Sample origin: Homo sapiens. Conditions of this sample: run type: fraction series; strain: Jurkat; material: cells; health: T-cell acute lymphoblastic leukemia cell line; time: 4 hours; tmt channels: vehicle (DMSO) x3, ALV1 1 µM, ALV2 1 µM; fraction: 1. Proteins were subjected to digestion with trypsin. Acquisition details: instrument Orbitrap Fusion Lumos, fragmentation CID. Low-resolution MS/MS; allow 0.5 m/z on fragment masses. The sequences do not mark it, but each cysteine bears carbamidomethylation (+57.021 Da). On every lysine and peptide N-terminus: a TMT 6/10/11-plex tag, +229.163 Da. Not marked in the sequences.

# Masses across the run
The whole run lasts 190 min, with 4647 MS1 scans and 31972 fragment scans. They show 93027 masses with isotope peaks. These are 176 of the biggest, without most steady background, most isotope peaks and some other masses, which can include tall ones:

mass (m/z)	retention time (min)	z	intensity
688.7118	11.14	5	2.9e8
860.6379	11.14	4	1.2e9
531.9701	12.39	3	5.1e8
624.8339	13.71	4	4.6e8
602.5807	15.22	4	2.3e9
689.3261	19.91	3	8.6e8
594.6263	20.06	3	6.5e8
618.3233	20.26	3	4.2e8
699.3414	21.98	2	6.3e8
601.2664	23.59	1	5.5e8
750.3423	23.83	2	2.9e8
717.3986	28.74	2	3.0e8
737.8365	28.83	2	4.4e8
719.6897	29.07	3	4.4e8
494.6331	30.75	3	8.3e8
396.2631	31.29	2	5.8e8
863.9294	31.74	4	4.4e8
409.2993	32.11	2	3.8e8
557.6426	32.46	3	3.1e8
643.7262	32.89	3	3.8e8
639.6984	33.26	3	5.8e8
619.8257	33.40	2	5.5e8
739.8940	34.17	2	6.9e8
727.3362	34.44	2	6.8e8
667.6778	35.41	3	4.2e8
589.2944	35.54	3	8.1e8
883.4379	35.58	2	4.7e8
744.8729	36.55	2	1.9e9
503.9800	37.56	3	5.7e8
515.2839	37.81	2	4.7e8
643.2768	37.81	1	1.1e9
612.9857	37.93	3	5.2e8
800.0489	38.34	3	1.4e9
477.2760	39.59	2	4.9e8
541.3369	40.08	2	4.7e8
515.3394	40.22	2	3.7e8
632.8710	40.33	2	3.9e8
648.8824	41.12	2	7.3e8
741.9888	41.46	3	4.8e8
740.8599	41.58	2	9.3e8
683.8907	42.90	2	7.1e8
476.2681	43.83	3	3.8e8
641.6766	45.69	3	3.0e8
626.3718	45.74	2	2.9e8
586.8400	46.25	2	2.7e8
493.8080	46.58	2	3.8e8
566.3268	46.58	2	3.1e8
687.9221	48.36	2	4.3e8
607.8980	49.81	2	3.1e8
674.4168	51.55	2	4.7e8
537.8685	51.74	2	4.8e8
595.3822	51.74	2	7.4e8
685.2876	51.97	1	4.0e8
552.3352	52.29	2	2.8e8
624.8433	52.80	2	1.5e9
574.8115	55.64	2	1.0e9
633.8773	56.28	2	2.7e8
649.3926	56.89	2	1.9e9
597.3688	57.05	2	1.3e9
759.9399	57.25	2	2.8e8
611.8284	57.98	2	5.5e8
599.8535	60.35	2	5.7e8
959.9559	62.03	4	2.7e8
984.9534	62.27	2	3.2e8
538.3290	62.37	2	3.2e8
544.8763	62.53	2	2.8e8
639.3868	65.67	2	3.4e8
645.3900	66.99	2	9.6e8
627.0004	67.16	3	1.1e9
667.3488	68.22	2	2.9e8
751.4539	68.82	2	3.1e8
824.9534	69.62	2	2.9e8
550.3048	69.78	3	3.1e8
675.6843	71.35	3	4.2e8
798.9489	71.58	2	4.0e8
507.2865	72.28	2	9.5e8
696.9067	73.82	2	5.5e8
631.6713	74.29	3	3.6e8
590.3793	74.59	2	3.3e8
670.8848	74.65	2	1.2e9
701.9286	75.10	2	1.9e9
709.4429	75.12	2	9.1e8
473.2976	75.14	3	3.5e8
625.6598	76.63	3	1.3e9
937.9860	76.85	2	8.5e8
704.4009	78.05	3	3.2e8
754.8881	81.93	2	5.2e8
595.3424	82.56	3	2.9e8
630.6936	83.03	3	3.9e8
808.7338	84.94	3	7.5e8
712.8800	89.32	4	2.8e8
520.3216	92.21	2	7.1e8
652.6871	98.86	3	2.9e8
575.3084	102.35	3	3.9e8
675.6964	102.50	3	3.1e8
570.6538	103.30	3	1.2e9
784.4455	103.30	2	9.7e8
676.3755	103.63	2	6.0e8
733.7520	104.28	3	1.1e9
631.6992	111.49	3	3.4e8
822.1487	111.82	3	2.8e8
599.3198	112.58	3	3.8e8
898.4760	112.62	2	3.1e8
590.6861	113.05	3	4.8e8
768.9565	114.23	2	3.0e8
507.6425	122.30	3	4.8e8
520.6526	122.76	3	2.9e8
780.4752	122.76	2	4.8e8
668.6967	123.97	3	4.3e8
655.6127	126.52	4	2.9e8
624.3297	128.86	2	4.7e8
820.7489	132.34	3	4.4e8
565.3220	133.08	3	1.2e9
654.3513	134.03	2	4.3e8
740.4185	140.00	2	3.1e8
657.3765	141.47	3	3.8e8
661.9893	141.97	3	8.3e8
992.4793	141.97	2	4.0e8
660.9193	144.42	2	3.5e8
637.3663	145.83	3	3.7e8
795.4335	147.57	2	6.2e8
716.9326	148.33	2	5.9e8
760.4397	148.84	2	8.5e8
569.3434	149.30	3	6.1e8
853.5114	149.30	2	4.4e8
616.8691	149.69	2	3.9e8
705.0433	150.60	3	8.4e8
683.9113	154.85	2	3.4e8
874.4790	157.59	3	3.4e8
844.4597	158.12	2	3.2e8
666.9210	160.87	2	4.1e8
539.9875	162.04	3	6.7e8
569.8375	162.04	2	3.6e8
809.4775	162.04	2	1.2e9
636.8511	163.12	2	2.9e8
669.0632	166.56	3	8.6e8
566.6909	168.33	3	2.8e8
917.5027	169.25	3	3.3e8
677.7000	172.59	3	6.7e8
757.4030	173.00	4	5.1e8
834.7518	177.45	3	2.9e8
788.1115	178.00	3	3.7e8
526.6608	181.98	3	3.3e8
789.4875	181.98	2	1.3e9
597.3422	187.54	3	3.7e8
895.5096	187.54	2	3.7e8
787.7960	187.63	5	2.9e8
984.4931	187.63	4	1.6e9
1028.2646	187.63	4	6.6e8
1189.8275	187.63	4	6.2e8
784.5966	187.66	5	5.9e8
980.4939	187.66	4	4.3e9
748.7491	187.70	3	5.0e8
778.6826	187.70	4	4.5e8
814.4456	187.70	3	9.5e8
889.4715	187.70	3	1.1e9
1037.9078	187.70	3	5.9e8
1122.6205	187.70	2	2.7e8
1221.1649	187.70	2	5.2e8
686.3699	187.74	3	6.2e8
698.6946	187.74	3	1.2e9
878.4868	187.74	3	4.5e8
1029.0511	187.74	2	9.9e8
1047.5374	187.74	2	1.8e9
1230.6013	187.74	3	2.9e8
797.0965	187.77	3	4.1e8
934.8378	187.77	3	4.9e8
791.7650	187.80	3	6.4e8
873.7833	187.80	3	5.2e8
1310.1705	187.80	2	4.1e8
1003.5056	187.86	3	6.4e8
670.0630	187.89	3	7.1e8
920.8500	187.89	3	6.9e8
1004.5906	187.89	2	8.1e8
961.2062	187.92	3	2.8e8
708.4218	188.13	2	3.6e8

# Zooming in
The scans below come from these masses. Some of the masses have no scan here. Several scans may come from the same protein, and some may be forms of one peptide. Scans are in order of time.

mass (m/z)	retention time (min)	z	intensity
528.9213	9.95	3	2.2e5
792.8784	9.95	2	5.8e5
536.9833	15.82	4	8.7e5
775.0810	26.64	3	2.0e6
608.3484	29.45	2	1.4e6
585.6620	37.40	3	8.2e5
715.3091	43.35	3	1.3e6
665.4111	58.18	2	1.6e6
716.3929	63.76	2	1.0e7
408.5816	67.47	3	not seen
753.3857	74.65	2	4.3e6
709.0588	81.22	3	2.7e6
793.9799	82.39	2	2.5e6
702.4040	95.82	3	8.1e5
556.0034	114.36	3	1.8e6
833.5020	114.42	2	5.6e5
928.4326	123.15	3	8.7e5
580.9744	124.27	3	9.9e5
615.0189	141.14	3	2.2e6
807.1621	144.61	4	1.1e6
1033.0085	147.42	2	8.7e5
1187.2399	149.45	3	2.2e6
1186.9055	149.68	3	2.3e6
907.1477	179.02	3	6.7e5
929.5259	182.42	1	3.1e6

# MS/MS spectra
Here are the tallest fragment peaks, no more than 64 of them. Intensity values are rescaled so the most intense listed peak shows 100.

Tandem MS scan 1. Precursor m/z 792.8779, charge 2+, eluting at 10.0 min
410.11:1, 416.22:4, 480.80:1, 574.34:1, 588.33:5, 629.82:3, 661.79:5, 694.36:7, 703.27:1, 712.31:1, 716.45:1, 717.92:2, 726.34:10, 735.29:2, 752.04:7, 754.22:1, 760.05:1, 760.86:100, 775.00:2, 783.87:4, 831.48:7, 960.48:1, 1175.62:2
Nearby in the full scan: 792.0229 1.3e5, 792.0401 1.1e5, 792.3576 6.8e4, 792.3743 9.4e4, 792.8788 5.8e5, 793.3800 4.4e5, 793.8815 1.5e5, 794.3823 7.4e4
Interpretation: KEDESQM[Oxidation]ED
How sure: confident, 99%
Peaks accounted for: y(3) (410.11) | b(6)++ (588.33) | b(7)++ (661.79) | b(2) (716.45) | b(8)++ (726.34) | parent-H2O++ (783.87) | b(3) (831.48) | b(4) (960.48) | b(6) (1175.62)

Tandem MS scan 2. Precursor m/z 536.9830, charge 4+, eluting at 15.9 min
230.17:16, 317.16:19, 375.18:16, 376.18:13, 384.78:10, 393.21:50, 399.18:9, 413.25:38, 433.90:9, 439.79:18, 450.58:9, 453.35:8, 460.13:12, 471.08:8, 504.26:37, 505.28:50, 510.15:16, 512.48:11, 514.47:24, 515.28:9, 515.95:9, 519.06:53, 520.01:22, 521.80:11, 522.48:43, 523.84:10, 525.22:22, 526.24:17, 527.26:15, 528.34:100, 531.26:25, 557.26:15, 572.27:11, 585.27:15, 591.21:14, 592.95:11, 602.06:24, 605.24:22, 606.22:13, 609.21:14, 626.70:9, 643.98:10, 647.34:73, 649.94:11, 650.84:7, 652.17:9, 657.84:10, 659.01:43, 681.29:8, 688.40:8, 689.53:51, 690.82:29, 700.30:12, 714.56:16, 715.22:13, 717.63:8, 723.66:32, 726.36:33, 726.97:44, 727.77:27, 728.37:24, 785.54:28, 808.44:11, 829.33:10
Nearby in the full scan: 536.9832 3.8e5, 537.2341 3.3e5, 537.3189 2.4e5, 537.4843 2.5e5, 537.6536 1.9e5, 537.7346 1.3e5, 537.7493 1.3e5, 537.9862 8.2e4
Interpretation: YFCENCHHYTEAER
How sure: confident, 99%
Peaks accounted for: y(3) (375.18) | b(1) (393.21) | y(7)++ (453.35) | y(4) (504.26) | y(8)++ (521.80) | y(9)++ (602.06) | y(5) (605.24) | y(10)++ (659.01) | b(8)++ (689.53) | b(3) (700.30) | y(11)++ (723.66) | b(4) (829.33)

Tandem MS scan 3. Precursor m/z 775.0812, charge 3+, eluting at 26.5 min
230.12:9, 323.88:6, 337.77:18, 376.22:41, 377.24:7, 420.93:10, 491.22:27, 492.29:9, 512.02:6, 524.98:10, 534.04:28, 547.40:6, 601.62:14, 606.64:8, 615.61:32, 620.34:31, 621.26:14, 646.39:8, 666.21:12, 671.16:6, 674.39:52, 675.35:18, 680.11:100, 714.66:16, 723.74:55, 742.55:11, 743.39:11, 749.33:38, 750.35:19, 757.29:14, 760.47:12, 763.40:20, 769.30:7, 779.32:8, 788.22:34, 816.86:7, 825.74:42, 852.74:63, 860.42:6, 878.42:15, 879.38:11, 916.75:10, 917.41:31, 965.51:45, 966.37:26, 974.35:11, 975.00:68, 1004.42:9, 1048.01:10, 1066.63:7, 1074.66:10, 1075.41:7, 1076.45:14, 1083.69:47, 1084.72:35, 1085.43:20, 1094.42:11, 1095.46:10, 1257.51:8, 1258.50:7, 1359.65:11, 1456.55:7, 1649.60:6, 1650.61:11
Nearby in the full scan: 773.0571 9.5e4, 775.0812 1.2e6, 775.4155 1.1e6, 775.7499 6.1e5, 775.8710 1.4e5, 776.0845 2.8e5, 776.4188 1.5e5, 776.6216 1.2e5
Interpretation: SKPPPTYESEEEDK
How sure: confident, 99%
Peaks accounted for: b(2)++ (337.77) | y(1) (376.22) | y(1) isotope (377.24) | y(2) (491.22) | y(2) isotope (492.29) | b(6)++ (534.04) | b(7)++ (615.61) | y(3) (620.34) | y(3) isotope (621.26) | a(2) (646.39) | b(2) (674.39) | b(2) isotope (675.35) | b(8)++ or y(9)++ (680.11) | b(9)++ (723.74) | y(4) (749.33) | y(4) isotope (750.35) | parent-H2O+++ (769.30) | b(10)-NH3++ or b(10)-H2O++ (779.32) | b(10)++ (788.22) | y(12)++ (825.74) | b(11)++ (852.74) | y(5)-H2O (860.42) | y(5) (878.42) | b(12)++ (917.41) | y(6) or b(5) (965.51) | b(13)++ (974.35) | y(13)++ (1004.42) | b(6) (1066.63) | y(7)-H2O (1076.45) | y(7) (1094.42) | y(7) isotope (1095.46) | y(8) (1257.51) | y(8) isotope (1258.50) | y(12) (1649.60)

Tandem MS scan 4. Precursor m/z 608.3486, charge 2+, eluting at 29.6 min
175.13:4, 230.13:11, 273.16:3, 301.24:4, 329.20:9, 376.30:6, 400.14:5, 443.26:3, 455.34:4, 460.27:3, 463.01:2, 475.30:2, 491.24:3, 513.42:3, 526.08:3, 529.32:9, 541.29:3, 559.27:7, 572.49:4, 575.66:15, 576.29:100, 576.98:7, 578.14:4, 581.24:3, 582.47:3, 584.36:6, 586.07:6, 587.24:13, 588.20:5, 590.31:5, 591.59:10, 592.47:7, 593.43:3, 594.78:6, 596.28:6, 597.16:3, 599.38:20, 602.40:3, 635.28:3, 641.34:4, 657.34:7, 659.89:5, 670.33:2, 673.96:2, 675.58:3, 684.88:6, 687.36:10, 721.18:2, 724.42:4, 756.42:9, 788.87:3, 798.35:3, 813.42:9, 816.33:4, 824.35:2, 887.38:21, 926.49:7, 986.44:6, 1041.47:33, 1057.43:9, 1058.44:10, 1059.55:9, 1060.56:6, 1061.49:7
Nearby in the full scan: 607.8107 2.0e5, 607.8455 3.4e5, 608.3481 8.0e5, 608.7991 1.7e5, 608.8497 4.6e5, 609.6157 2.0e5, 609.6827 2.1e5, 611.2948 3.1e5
Interpretation: VAEQVGIDR
How sure: confident, 99%
Peaks accounted for: y(1) (175.13) | y(2)-NH3 (273.16) | a(1) (301.24) | b(1) (329.20) | b(2) (400.14) | y(4)-NH3 (443.26) | y(4) (460.27) | b(3) (529.32) | y(5)-H2O (541.29) | y(5) (559.27) | parent-H2O++ (599.38) | b(4) (657.34) | y(6)-NH3 (670.33) | y(6) (687.36) | b(5) (756.42) | y(7)-H2O (798.35) | b(6) (813.42) | y(7) (816.33) | y(8) (887.38) | b(7) (926.49) | b(8) (1041.47)

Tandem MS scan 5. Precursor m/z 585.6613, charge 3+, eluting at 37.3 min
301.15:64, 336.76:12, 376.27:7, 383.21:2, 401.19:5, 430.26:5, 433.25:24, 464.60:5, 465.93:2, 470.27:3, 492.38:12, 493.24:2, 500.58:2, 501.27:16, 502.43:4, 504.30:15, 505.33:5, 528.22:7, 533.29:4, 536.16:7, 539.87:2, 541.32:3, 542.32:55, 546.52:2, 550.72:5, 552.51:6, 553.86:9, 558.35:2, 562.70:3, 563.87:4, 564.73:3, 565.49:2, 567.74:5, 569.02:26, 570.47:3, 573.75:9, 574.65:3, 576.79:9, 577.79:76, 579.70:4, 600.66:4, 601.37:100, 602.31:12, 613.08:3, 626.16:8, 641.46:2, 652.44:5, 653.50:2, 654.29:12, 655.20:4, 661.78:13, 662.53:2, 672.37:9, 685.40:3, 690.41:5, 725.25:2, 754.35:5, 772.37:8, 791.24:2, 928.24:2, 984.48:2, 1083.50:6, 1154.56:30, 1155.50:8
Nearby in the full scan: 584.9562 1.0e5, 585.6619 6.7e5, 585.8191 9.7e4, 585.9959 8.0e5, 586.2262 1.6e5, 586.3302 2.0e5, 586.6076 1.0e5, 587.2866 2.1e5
Interpretation: AEAPSSPDVAPAGK
How sure: confident, 99%
Peaks accounted for: b(1) (301.15) | y(5)++ (336.76) | y(1) (376.27) | b(2) (430.26) | y(2) (433.25) | y(8)++ (492.38) | b(3) (501.27) | b(3) isotope (502.43) | y(3) (504.30) | y(3) isotope (505.33) | b(9)-H2O++ (533.29) | b(9)++ (542.32) | b(10)-H2O++ (569.02) | b(10)++ (577.79) | y(4) (601.37) | y(4) isotope (602.31) | b(11)++ (626.16) | y(12)-H2O++ or y(5)-H2O (654.29) | b(12)++ (661.78) | y(5) (672.37) | b(5) (685.40) | b(13)++ (690.41) | b(6) (772.37) | b(8) (984.48) | b(9) (1083.50) | b(10) (1154.56) | b(10) isotope (1155.50)

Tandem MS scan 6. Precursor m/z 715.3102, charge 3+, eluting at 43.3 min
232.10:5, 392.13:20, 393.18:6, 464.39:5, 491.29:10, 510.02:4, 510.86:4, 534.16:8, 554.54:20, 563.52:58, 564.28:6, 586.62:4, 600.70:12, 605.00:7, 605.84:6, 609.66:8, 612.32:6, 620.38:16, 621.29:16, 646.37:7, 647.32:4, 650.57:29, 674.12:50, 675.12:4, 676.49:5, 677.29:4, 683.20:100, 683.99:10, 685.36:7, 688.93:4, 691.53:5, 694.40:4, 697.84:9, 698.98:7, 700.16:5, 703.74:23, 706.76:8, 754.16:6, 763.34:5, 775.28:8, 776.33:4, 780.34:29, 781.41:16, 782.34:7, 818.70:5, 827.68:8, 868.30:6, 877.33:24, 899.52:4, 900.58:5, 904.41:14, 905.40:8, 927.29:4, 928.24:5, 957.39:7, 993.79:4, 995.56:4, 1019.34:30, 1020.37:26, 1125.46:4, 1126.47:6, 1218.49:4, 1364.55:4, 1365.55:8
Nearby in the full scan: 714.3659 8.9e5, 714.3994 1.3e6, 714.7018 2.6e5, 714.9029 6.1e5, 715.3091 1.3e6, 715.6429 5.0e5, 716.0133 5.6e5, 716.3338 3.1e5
Interpretation: ASEEEEDPTFCEVCGR
How sure: confident, 99%
Peaks accounted for: y(2) (232.10) | y(3) (392.13) | y(3) isotope (393.18) | y(7)++ (464.39) | y(4) (491.29) | y(9)-H2O++ or y(9)-NH3++ (554.54) | y(9)++ (563.52) | b(9)-H2O++ or b(9)-NH3++ (600.70) | b(9)++ (609.66) | y(5) (620.38) | b(4) (646.37) | b(10)-H2O++ (674.12) | b(10)++ (683.20) | y(11)++ (685.36) | b(5) (775.28) | b(5) isotope (776.33) | y(6) (780.34) | y(6) isotope (781.41) | b(13)++ (877.33) | b(6) (904.41) | b(6) isotope (905.40) | y(7) (927.29) | b(7) (1019.34) | y(9) (1125.46) | b(10) (1364.55)

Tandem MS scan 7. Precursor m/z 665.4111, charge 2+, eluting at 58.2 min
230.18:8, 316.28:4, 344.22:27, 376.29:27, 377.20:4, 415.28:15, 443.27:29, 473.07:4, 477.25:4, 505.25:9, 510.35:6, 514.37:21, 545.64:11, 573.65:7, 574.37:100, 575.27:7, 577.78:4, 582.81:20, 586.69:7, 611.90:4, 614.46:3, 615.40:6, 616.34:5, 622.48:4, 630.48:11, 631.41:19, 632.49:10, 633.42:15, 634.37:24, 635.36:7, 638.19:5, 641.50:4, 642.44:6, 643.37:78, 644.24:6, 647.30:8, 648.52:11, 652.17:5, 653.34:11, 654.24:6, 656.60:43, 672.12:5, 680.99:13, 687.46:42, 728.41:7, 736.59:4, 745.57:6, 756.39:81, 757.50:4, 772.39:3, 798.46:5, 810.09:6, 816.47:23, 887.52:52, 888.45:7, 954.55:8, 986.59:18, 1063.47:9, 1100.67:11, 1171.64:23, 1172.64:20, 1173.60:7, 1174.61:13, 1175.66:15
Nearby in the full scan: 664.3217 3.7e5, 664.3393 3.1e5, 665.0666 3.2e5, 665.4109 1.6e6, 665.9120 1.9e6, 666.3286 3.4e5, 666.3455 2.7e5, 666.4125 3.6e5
Interpretation: NVAELPTK
How sure: confident, 99%
Peaks accounted for: a(1) (316.28) | b(1) (344.22) | y(1) (376.29) | y(1) isotope (377.20) | a(2) (415.28) | b(2) (443.27) | y(2) (477.25) | b(3) (514.37) | y(3) (574.37) | y(3) isotope (575.27) | a(4) (615.40) | b(4) (643.37) | b(4) isotope (644.24) | parent-H2O++ (656.60) | y(4) (687.46) | a(5) (728.41) | b(5) (756.39) | b(5) isotope (757.50) | y(5)-H2O (798.46) | y(5) (816.47) | y(6) (887.52) | y(6) isotope (888.45) | b(7) (954.55) | y(7) (986.59)

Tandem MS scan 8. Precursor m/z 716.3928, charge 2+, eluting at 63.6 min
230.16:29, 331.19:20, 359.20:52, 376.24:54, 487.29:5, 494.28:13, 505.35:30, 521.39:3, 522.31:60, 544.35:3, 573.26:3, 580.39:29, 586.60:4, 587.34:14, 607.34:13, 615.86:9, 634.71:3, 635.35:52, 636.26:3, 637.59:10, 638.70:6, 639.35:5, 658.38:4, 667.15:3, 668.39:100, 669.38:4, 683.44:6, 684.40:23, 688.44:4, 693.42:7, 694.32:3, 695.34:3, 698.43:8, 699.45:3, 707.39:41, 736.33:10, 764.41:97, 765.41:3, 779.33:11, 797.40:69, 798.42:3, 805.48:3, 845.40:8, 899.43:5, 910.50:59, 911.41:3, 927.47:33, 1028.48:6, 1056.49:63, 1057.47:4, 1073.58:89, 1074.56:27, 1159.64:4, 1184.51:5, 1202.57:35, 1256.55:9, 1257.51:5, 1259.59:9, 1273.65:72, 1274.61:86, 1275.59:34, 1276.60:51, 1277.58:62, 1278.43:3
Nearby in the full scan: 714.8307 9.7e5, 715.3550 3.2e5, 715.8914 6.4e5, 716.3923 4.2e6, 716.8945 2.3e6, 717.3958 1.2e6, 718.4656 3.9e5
Interpretation: EYLEYEK
How sure: confident, 99%
Peaks accounted for: a(1) (331.19) | b(1) (359.20) | y(1) (376.24) | y(2)-H2O (487.29) | a(2) (494.28) | y(2) (505.35) | b(2) (522.31) | a(3) (607.34) | b(3) (635.35) | b(3) isotope (636.26) | y(3) (668.39) | y(3) isotope (669.38) | parent-H2O++ (707.39) | a(4) (736.33) | b(4) (764.41) | b(4) isotope (765.41) | y(4)-H2O (779.33) | y(4) (797.40) | y(4) isotope (798.42) | a(5) (899.43) | y(5) (910.50) | y(5) isotope (911.41) | b(5) (927.47) | a(6) (1028.48) | b(6) (1056.49) | b(6) isotope (1057.47) | y(6) (1073.58) | y(6) isotope (1074.56)

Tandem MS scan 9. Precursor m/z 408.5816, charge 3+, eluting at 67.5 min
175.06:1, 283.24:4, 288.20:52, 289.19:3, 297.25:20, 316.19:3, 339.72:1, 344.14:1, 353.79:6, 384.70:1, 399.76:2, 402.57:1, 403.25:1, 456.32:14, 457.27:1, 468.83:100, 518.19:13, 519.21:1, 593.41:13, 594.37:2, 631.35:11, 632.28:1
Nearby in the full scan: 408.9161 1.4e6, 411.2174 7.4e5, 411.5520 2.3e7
Interpretation: ILHIDDIR
How sure: confident, 99%
Peaks accounted for: y(2) (288.20) | b(3)++ (297.25) | y(5)++ (316.19) | b(4)++ (353.79) | b(2) (456.32) | b(2) isotope (457.27) | b(6)++ (468.83) | y(4) (518.19) | y(4) isotope (519.21) | b(3) (593.41) | b(3) isotope (594.37) | y(5) (631.35) | y(5) isotope (632.28)

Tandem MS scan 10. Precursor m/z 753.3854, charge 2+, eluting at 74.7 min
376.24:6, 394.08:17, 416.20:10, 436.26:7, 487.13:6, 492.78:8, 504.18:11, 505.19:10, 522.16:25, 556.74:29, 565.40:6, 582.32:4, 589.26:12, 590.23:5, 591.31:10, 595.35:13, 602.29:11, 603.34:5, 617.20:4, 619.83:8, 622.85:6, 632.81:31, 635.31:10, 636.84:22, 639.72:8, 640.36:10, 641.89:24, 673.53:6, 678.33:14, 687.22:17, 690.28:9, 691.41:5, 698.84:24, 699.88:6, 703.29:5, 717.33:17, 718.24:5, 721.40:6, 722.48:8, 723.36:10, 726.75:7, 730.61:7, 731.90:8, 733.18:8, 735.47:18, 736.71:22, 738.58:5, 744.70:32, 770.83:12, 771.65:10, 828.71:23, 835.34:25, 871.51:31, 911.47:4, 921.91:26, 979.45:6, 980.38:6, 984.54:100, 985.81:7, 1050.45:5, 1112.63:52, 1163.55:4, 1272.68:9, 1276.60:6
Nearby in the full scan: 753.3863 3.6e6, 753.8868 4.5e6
Interpretation: HLDYLIQCTN
How sure: confident, 99%
Peaks accounted for: y(3) (394.08) | b(5)++ (436.26) | b(6)++ (492.78) | y(4)-H2O (504.18) | y(4) (522.16) | b(3) (595.35) | y(5)-H2O (617.20) | y(5) (635.31) | b(8)++ (636.84) | parent-H2O++ (744.70) | b(5) (871.51) | y(7) (911.47) | b(6) (984.54) | b(7) (1112.63) | b(8) (1272.68)

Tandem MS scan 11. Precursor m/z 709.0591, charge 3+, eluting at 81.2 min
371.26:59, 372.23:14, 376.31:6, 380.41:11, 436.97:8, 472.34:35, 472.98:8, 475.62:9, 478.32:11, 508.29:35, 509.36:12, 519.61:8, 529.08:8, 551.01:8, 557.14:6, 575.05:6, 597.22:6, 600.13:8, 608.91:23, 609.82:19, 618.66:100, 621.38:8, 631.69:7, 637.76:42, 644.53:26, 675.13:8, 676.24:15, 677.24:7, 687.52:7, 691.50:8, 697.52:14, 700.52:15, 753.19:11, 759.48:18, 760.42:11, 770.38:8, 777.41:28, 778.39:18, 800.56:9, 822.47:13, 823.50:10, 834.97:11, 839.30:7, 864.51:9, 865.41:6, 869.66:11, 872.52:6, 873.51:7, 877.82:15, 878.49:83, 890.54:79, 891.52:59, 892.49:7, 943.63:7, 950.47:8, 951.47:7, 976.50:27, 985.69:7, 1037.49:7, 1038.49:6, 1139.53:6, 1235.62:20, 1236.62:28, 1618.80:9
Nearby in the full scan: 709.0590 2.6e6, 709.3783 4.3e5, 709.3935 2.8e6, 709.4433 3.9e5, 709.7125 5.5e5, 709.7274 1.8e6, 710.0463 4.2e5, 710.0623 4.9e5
Interpretation: FTPTTLPTSQNSIHPVR
How sure: confident, 99%
Peaks accounted for: y(3) (371.26) | y(3) isotope (372.23) | y(8)++ (475.62) | b(2) (478.32) | y(4) (508.29) | y(4) isotope (509.36) | y(9)++ (519.61) | y(11)++ (618.66) | y(5) (621.38) | y(12)++ (675.13) | b(4) (676.24) | b(4) isotope (677.24) | b(11)-H2O++ (700.52) | b(12)++ (753.19) | b(5)-H2O (759.48) | b(5)-H2O isotope (760.42) | b(5) (777.41) | b(5) isotope (778.39) | b(13)-H2O++ (800.56) | y(7) (822.47) | b(6)-H2O (872.52) | b(6)-NH3 (873.51) | b(14)++ (877.82) | b(6) (890.54) | y(8) (950.47) | b(16)++ (976.50) | y(9) (1037.49) | y(11) (1235.62)

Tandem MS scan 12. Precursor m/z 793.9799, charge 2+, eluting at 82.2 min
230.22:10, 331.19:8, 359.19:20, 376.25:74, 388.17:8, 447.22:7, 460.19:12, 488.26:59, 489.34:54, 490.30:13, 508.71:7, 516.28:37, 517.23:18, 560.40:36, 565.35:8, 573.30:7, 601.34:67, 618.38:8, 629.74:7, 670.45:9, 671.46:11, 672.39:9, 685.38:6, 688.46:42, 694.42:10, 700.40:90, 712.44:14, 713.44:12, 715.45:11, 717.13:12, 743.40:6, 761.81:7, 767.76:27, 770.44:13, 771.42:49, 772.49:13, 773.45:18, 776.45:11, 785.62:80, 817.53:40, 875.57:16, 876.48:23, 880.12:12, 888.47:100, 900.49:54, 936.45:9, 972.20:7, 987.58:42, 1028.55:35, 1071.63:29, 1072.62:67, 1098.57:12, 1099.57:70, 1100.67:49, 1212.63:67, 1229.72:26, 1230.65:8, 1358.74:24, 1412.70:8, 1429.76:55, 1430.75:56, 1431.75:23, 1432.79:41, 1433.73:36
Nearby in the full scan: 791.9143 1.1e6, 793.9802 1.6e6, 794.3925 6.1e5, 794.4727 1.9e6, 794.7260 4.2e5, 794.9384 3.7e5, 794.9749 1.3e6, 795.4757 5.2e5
Interpretation: GTQPVGSLELK
How sure: confident, 99%
Peaks accounted for: y(1)-NH3 (359.19) | y(1) (376.25) | b(2) (388.17) | a(3) (488.26) | b(3) (516.28) | y(3) (618.38) | b(5)-H2O (694.42) | b(5) (712.44) | y(6) (875.57) | y(8) (1071.63) | b(9) (1098.57)

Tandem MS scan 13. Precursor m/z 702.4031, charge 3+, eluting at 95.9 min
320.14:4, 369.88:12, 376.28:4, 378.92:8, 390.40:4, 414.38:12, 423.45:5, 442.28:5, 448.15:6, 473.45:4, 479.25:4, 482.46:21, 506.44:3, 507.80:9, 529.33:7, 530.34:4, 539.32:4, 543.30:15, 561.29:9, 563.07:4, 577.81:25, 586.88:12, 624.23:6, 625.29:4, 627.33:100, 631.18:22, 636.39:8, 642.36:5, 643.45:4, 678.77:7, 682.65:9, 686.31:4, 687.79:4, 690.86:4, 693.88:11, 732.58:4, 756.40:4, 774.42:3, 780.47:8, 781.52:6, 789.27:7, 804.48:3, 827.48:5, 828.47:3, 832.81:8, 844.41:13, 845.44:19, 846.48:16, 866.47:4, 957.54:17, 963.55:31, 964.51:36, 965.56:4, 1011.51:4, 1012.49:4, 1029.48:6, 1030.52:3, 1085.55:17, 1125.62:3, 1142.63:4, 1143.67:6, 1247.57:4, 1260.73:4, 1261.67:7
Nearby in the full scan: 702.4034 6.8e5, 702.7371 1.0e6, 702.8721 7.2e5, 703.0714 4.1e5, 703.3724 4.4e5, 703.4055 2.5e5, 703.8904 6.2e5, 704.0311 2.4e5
Interpretation: IASATTAPSIPSHLSPGLR
How sure: confident, 99%
Peaks accounted for: b(2) (414.38) | y(4) (442.28) | y(9)++ (482.46) | y(5) (529.33) | y(5) isotope (530.34) | y(12)++ (631.18) | y(6) (642.36) | b(13)++ (732.58) | b(6)-H2O (756.40) | b(6) (774.42) | b(7)-H2O (827.48) | b(7) (845.44) | y(8) (866.47) | b(18)-H2O++ or b(18)-NH3++ (957.54) | y(9) (963.55) | b(9) (1029.48) | b(9) isotope (1030.52) | b(10) (1142.63) | y(12) (1260.73)

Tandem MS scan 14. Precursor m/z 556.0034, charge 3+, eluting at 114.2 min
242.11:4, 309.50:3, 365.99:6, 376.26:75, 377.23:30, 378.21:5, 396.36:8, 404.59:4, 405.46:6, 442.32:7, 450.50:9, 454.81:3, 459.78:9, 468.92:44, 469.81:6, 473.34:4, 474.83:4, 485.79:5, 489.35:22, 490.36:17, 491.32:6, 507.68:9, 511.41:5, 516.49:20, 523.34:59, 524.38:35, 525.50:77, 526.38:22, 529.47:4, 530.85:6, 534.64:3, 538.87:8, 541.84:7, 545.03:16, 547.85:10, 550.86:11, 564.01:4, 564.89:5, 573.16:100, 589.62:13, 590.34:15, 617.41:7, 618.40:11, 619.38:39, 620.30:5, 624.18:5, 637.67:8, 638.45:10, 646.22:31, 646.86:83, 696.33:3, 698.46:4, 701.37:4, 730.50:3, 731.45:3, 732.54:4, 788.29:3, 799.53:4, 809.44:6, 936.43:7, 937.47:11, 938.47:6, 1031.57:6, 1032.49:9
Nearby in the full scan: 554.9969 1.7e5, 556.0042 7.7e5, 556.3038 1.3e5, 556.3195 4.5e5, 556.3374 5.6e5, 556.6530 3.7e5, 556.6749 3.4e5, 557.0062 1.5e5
Interpretation: YGGTSIQLQLK
How sure: fairly confident, 90%
Peaks accounted for: y(1) (376.26) | b(7)-H2O++ (459.78) | b(7)++ (468.92) | y(2) (489.35) | b(8)-H2O++ (516.49) | b(8)++ (525.50) | b(9)++ (589.62) | b(4)-H2O (590.34) | y(3) (617.41) | y(10)++ (637.67) | b(10)++ (646.22) | y(4) (730.50) | b(7) (936.43) | b(8)-H2O (1031.57)

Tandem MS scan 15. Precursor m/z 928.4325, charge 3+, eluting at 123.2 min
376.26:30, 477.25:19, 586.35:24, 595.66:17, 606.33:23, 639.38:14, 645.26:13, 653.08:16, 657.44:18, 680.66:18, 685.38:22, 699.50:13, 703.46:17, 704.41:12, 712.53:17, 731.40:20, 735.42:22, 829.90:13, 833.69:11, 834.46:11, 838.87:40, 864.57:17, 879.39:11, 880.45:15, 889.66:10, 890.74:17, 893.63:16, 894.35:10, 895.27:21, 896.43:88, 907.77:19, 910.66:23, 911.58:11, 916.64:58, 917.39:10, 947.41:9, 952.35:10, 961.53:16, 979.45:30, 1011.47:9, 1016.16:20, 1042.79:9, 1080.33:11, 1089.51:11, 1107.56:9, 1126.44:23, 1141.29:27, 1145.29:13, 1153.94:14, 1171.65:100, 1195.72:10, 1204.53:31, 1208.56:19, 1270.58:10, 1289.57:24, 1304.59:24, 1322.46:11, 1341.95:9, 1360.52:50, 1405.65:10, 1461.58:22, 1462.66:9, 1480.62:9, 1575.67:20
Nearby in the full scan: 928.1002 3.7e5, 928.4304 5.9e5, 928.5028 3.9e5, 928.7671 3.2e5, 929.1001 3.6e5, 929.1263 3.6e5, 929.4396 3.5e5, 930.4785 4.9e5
Interpretation: YDMLQMDYATNTQDEEETK
How sure: confident, 99%
Peaks accounted for: y(1) (376.26) | y(2) (477.25) | y(3) (606.33) | b(3) (639.38) | y(10)-H2O++ (703.46) | y(10)++ (712.53) | b(10)++ (731.40) | y(4) (735.42) | b(12)++ (838.87) | b(5) (880.45) | y(14)++ (952.35) | y(6) (979.45) | b(6) (1011.47) | b(16)++ or y(7)-H2O (1089.51) | y(7) (1107.56) | b(7) (1126.44) | b(17)++ (1153.94) | b(18)++ (1204.53) | y(8) (1208.56) | b(8) (1289.57) | y(9)-H2O (1304.59) | y(9) (1322.46) | b(9) (1360.52) | y(10)-H2O (1405.65) | b(10) (1461.58) | b(10) isotope (1462.66) | b(11) (1575.67)

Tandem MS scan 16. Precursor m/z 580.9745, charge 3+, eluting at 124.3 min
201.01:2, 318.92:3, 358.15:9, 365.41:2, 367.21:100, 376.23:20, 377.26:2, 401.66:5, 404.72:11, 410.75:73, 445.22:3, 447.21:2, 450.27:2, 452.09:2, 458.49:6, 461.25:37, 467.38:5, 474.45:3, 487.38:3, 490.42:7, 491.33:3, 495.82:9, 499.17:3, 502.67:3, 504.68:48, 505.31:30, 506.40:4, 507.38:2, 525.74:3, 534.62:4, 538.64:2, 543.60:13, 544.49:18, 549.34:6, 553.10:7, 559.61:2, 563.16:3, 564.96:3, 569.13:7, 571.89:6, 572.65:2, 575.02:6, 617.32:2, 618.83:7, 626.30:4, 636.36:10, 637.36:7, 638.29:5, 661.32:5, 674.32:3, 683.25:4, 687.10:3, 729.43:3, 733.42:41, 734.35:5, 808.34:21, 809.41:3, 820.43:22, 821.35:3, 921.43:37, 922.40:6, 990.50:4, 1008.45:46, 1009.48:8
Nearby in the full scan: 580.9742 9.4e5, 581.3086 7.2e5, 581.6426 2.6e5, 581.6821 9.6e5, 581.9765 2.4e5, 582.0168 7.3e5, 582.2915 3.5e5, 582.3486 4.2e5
Interpretation: GMNEFISPMEK
How sure: confident, 99%
Peaks accounted for: y(1)-H2O or y(4)-H2O++ (358.15) | y(4)++ (367.21) | y(1) (376.23) | y(1) isotope (377.26) | b(5)++ (404.72) | y(5)++ (410.75) | b(6)++ (461.25) | y(6)++ (467.38) | b(7)-H2O++ (495.82) | b(7)++ (504.68) | y(2) (505.31) | y(2) isotope (506.40) | b(8)-H2O++ (544.49) | b(9)++ (618.83) | y(3) (636.36) | b(4) (661.32) | b(10)++ (683.25) | y(4) (733.42) | y(4) isotope (734.35) | b(5) (808.34) | b(5) isotope (809.41) | y(5) (820.43) | y(5) isotope (821.35) | b(6) (921.43) | b(6) isotope (922.40) | b(7)-H2O (990.50) | b(7) (1008.45) | b(7) isotope (1009.48)

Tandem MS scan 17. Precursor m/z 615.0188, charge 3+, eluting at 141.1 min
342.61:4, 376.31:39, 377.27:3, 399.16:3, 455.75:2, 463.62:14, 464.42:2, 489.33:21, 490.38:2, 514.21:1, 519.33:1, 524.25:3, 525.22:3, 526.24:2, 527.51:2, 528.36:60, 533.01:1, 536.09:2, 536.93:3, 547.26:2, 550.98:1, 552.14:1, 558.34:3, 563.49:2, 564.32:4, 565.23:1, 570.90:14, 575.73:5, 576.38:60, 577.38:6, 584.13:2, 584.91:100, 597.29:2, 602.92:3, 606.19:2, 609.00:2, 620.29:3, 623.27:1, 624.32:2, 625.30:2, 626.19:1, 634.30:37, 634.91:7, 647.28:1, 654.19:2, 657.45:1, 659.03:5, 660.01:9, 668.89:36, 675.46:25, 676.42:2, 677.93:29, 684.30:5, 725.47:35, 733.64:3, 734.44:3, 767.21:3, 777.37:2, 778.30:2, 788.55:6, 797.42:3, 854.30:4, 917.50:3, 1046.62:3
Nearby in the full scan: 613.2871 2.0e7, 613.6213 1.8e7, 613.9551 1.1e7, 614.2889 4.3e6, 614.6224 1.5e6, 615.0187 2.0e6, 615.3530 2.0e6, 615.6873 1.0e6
Interpretation: AMDHIEELVSLK
How sure: confident, 99%
Peaks accounted for: y(1) (376.31) | y(1) isotope (377.27) | b(5)++ (399.16) | b(6)++ (463.62) | y(2) (489.33) | y(2) isotope (490.38) | b(7)++ (528.36) | y(3)-H2O (558.34) | y(3) (576.38) | y(3) isotope (577.38) | b(8)++ (584.91) | b(9)++ (634.30) | b(10)-H2O++ (668.89) | y(4) (675.46) | y(4) isotope (676.42) | b(10)++ (677.93) | b(4) (684.30) | b(11)-H2O++ (725.47) | y(5) (788.55) | b(5) (797.42) | y(6) (917.50) | y(7) (1046.62)

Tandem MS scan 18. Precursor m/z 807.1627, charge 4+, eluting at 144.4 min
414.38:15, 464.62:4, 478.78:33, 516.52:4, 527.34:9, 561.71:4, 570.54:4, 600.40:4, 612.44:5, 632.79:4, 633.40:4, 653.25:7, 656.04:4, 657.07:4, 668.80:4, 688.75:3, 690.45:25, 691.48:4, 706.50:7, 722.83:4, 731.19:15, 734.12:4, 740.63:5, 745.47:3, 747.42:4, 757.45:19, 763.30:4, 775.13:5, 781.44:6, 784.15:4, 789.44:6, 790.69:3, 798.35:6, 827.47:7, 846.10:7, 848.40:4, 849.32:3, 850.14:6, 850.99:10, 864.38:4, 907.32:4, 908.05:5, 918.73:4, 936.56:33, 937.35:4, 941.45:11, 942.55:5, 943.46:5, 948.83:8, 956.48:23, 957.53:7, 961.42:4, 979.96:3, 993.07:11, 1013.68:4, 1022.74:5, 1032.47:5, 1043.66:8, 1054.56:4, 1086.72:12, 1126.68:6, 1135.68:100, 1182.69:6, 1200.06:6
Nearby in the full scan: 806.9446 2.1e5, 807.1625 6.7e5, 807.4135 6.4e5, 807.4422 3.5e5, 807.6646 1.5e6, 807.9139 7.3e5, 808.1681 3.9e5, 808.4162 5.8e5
Interpretation: PSIYHEPSTIGSMALTEGALCQHDLIR
How sure: confident, 99%
Peaks accounted for: b(5)++ or b(2) (414.38) | b(6)++ (478.78) | b(3) (527.34) | b(4) (690.45) | b(4) isotope (691.48) | y(21)+++ (757.45) | y(6) (781.44) | b(5) (827.47) | b(14)++ (850.99) | y(17)++ (936.56) | y(7) (941.45) | y(7) isotope (942.55) | b(6) (956.48) | b(6) isotope (957.53) | y(18)++ (993.07) | y(19)++ (1043.66) | y(8) (1054.56) | b(19)++ (1086.72) | y(21)++ (1135.68) | y(10) (1182.69) | y(22)++ (1200.06)

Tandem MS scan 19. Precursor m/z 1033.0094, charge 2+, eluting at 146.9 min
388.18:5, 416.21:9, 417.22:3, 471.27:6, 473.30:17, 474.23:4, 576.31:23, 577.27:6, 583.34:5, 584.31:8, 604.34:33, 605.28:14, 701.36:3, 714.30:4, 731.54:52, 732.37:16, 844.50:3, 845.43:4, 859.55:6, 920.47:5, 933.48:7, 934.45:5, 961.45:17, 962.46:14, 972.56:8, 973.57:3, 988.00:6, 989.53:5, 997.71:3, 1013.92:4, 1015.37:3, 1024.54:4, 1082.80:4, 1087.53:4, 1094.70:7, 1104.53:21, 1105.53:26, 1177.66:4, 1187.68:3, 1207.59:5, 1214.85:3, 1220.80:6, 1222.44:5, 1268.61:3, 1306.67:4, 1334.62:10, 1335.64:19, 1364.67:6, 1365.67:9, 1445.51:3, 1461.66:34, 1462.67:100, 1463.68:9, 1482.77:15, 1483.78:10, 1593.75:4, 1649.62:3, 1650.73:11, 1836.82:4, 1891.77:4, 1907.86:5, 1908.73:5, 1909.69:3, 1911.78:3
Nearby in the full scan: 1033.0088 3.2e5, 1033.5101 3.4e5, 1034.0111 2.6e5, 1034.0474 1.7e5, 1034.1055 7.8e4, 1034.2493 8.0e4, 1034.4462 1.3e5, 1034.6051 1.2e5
Interpretation: GEGMPPYPYLPGICER
How sure: confident, 99%
Peaks accounted for: a(2) (388.18) | b(2) (416.21) | b(2) isotope (417.22) | b(3) (473.30) | b(3) isotope (474.23) | a(4) (576.31) | y(4) (577.27) | b(4) (604.34) | b(4) isotope (605.28) | b(5) (701.36) | y(6)-NH3 (714.30) | y(12)++ or y(6) (731.54) | y(7) (844.50) | a(7) (933.48) | b(7) (961.45) | y(8)-H2O (989.53) | y(9)-NH3 (1087.53) | y(9) (1104.53) | a(10) (1306.67) | b(10) (1334.62) | y(11) (1364.67) | y(12) (1461.66) | y(14) (1649.62)

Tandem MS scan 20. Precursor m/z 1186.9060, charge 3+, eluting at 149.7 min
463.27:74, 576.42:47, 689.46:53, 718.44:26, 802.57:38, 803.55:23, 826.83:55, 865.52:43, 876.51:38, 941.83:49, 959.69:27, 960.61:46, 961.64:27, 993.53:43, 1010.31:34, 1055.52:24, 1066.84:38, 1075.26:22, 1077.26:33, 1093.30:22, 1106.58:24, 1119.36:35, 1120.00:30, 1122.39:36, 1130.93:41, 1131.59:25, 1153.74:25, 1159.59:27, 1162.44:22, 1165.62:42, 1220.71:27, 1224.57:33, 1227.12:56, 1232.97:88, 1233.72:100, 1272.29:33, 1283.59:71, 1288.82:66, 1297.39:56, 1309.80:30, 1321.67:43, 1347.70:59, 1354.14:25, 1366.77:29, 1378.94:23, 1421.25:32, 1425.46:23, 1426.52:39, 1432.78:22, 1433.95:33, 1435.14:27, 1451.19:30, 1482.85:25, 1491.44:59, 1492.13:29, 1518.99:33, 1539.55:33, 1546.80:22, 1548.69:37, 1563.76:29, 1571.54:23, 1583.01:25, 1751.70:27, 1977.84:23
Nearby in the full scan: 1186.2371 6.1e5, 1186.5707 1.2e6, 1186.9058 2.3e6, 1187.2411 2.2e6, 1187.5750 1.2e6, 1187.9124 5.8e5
Interpretation: AHVYCEGNDVYDVMLNQTNLQFNNNK
How sure: fairly confident, 90%
Peaks accounted for: y(4) (718.44) | b(12)++ (826.83) | y(5) (865.52) | b(13)++ (876.51) | b(14)++ (941.83) | y(6) (993.53) | b(16)++ (1055.52) | y(16)++ (1093.30) | y(7) (1106.58) | b(17)++ (1119.36) | y(8) (1220.71) | b(19)++ (1227.12) | b(20)++ (1283.59) | y(9) (1321.67) | b(21)++ (1347.70) | b(22)++ (1421.25) | y(10)-NH3 (1432.78) | y(11)-NH3 (1546.80) | y(11) (1563.76) | b(13) (1751.70) | b(15)-H2O (1977.84)

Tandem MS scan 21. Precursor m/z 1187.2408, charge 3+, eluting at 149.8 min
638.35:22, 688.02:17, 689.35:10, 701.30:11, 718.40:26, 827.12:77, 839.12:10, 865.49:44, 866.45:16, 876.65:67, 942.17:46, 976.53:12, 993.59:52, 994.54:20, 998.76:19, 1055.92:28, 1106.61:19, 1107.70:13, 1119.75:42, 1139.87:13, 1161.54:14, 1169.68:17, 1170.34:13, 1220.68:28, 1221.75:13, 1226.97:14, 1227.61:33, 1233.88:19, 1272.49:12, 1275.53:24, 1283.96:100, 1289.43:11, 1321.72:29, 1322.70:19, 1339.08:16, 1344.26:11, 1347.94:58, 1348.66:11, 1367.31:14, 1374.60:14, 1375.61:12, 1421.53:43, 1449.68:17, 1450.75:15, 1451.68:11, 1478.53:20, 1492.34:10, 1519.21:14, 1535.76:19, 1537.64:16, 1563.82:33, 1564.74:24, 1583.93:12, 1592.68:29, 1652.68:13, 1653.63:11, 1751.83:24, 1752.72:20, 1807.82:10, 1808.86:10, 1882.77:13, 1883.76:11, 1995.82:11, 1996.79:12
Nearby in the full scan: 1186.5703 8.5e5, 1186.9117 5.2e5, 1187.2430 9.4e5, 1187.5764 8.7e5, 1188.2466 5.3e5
Interpretation: AHVYCEGNDVYDVMLN[Deamidated]QTNLQFNNNK
How sure: tentative, 45%
Other candidates: AHVYCEGN[Deamidated]DVYDVMLNQTNLQFNNNK [doubtful, 25%]; AHVYCEGNDVYDVMLNQ[Deamidated]TNLQFNNNK [doubtful, 5%]; AHVYCEGNDVYDVMLNQTN[Deamidated]LQFNNNK [doubtful, 5%]
Peaks accounted for under the best match: b(9)++ (638.35) | b(10)++ (688.02) | y(4) (718.40) | b(12)++ (827.12) | y(5) (865.49) | y(5) isotope (866.45) | b(13)++ (876.65) | b(14)++ (942.17) | y(6)-NH3 (976.53) | y(6) (993.59) | y(6) isotope (994.54) | b(15)++ (998.76) | b(16)++ (1055.92) | y(7) (1106.61) | y(7) isotope (1107.70) | b(17)++ (1119.75) | b(18)-H2O++ (1161.54) | y(8) (1220.68) | y(8) isotope (1221.75) | b(19)++ (1227.61) | b(9) (1275.53) | b(20)++ (1283.96) | y(9) (1321.72) | y(9) isotope (1322.70) | b(21)-H2O++ (1339.08) | b(21)++ (1347.94) | b(10) (1374.60) | b(10) isotope (1375.61) | b(22)++ (1421.53) | y(10) (1449.68) | y(10) isotope (1450.75) | b(24)++ (1535.76) | b(11) (1537.64) | b(25)-H2O++ (1583.93) | b(25)++ (1592.68) | b(12) (1652.68) | b(12) isotope (1653.63) | b(13) (1751.83) | b(13) isotope (1752.72) | b(14) (1882.77) | b(14) isotope (1883.76) | b(15) (1995.82) | b(15) isotope (1996.79)

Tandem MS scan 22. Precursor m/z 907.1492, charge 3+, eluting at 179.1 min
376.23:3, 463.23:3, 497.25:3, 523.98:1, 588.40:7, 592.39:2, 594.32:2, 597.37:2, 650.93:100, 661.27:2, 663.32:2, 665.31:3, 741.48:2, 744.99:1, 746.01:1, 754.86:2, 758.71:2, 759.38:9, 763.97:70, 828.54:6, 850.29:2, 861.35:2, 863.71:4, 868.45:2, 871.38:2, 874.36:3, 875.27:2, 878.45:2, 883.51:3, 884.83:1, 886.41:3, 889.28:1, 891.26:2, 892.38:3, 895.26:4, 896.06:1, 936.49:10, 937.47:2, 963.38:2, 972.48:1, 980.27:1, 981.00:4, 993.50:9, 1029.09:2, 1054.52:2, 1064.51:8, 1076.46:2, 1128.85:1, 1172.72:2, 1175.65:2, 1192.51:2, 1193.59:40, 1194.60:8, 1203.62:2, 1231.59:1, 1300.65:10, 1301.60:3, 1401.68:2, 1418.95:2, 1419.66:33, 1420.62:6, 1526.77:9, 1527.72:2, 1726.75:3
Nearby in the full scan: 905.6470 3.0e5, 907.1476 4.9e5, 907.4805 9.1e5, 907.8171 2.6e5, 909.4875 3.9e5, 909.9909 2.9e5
Interpretation: TVESIFGTEPEPPLGPSSAMSK
How sure: confident, 99%
Peaks accounted for: y(1) (376.23) | y(2) (463.23) | y(8)++ (497.25) | y(3) (594.32) | y(11)++ (650.93) | y(4) (665.31) | y(13)-H2O++ (754.86) | b(5) (759.38) | y(13)++ (763.97) | y(14)++ (828.54) | b(15)-H2O++ (883.51) | b(15)++ (892.38) | y(7) (936.49) | y(7) isotope (937.47) | b(7) (963.38) | y(17)++ (981.00) | y(8) (993.50) | b(8) (1064.51) | b(21)++ (1172.72) | b(9)-H2O (1175.65) | b(9) (1193.59) | b(9) isotope (1194.60) | y(10) (1203.62) | y(11) (1300.65) | y(11) isotope (1301.60) | b(11)-H2O (1401.68) | b(11) (1419.66) | b(11) isotope (1420.62) | y(13) (1526.77) | y(13) isotope (1527.72) | b(14) (1726.75)

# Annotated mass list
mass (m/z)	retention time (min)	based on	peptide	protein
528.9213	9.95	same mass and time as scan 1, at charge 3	KEDESQM[Oxidation]ED	EVL
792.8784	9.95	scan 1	KEDESQM[Oxidation]ED	EVL
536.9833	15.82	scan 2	YFCENCHHYTEAER	USP1
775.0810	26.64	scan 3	SKPPPTYESEEEDK	BRD4
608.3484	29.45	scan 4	VAEQVGIDR	PICALM
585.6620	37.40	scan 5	AEAPSSPDVAPAGK	PHRF1
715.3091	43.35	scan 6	ASEEEEDPTFCEVCGR	PHRF1
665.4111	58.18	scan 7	NVAELPTK	USP1
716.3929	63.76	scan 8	EYLEYEK	RAB3GAP2 (or a close relative)
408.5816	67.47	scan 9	ILHIDDIR	DBF4
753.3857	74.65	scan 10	HLDYLIQCTN	PICALM
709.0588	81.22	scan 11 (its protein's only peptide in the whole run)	FTPTTLPTSQNSIHPVR	PHF21A (rests on one peptide)
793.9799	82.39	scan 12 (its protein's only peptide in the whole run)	GTQPVGSLELK	TTF2 (rests on one peptide)
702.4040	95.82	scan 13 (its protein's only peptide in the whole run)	IASATTAPSIPSHLSPGLR	MAP3K1 (rests on one peptide)
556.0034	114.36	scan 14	YGGTSIQLQLK	DBF4
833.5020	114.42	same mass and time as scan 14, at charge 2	YGGTSIQLQLK	DBF4
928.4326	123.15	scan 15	YDMLQMDYATNTQDEEETK	PARP2
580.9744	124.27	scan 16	GMNEFISPMEK	VPS8
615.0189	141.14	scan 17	AMDHIEELVSLK	VPS8
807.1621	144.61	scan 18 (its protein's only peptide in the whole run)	PSIYHEPSTIGSMALTEGALCQHDLIR	HYCC2 (rests on one peptide)
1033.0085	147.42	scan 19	GEGMPPYPYLPGICER	ANAPC1
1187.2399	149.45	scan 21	AHVYCEGNDVYDVMLN[Deamidated]QTNLQFNNNK (site uncertain)	PARP2
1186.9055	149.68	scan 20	AHVYCEGNDVYDVMLNQTNLQFNNNK	PARP2
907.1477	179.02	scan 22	TVESIFGTEPEPPLGPSSAMSK	PHRF1
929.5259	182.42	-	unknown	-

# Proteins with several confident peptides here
- Scans 2 and 7: 2 peptides of Ubiquitin carboxyl-terminal hydrolase 1 (USP1, O94782). These scans cover residues 225-232 and 504-517 of its 785 residues.
- Scans 4 and 10: 2 peptides of Phosphatidylinositol-binding clathrin assembly protein (PICALM, Q13492). These scans cover residues 41-50 and 253-261 of its 652 residues.
- Scans 5, 6 and 22: 3 peptides of PHD and RING finger domain-containing protein 1 (PHRF1, Q9P1Y6). These scans cover residues 176-191, 883-904 and 1355-1368 of its 1649 residues.
- Scans 9 and 14: 2 peptides of Protein DBF4 homolog A (DBF4, Q9UBU7). These scans cover residues 169-176 and 278-288 of its 674 residues.
- Scans 15, 20 and 21: 2 peptides of Poly [ADP-ribose] polymerase 2 (PARP2, Q9UGN5). These scans cover residues 105-130 and 201-219 of its 583 residues.
- Scans 16 and 17: 2 peptides of Vacuolar protein sorting-associated protein 8 homolog (VPS8, Q8N3P4). These scans cover residues 689-699 and 961-972 of its 1428 residues.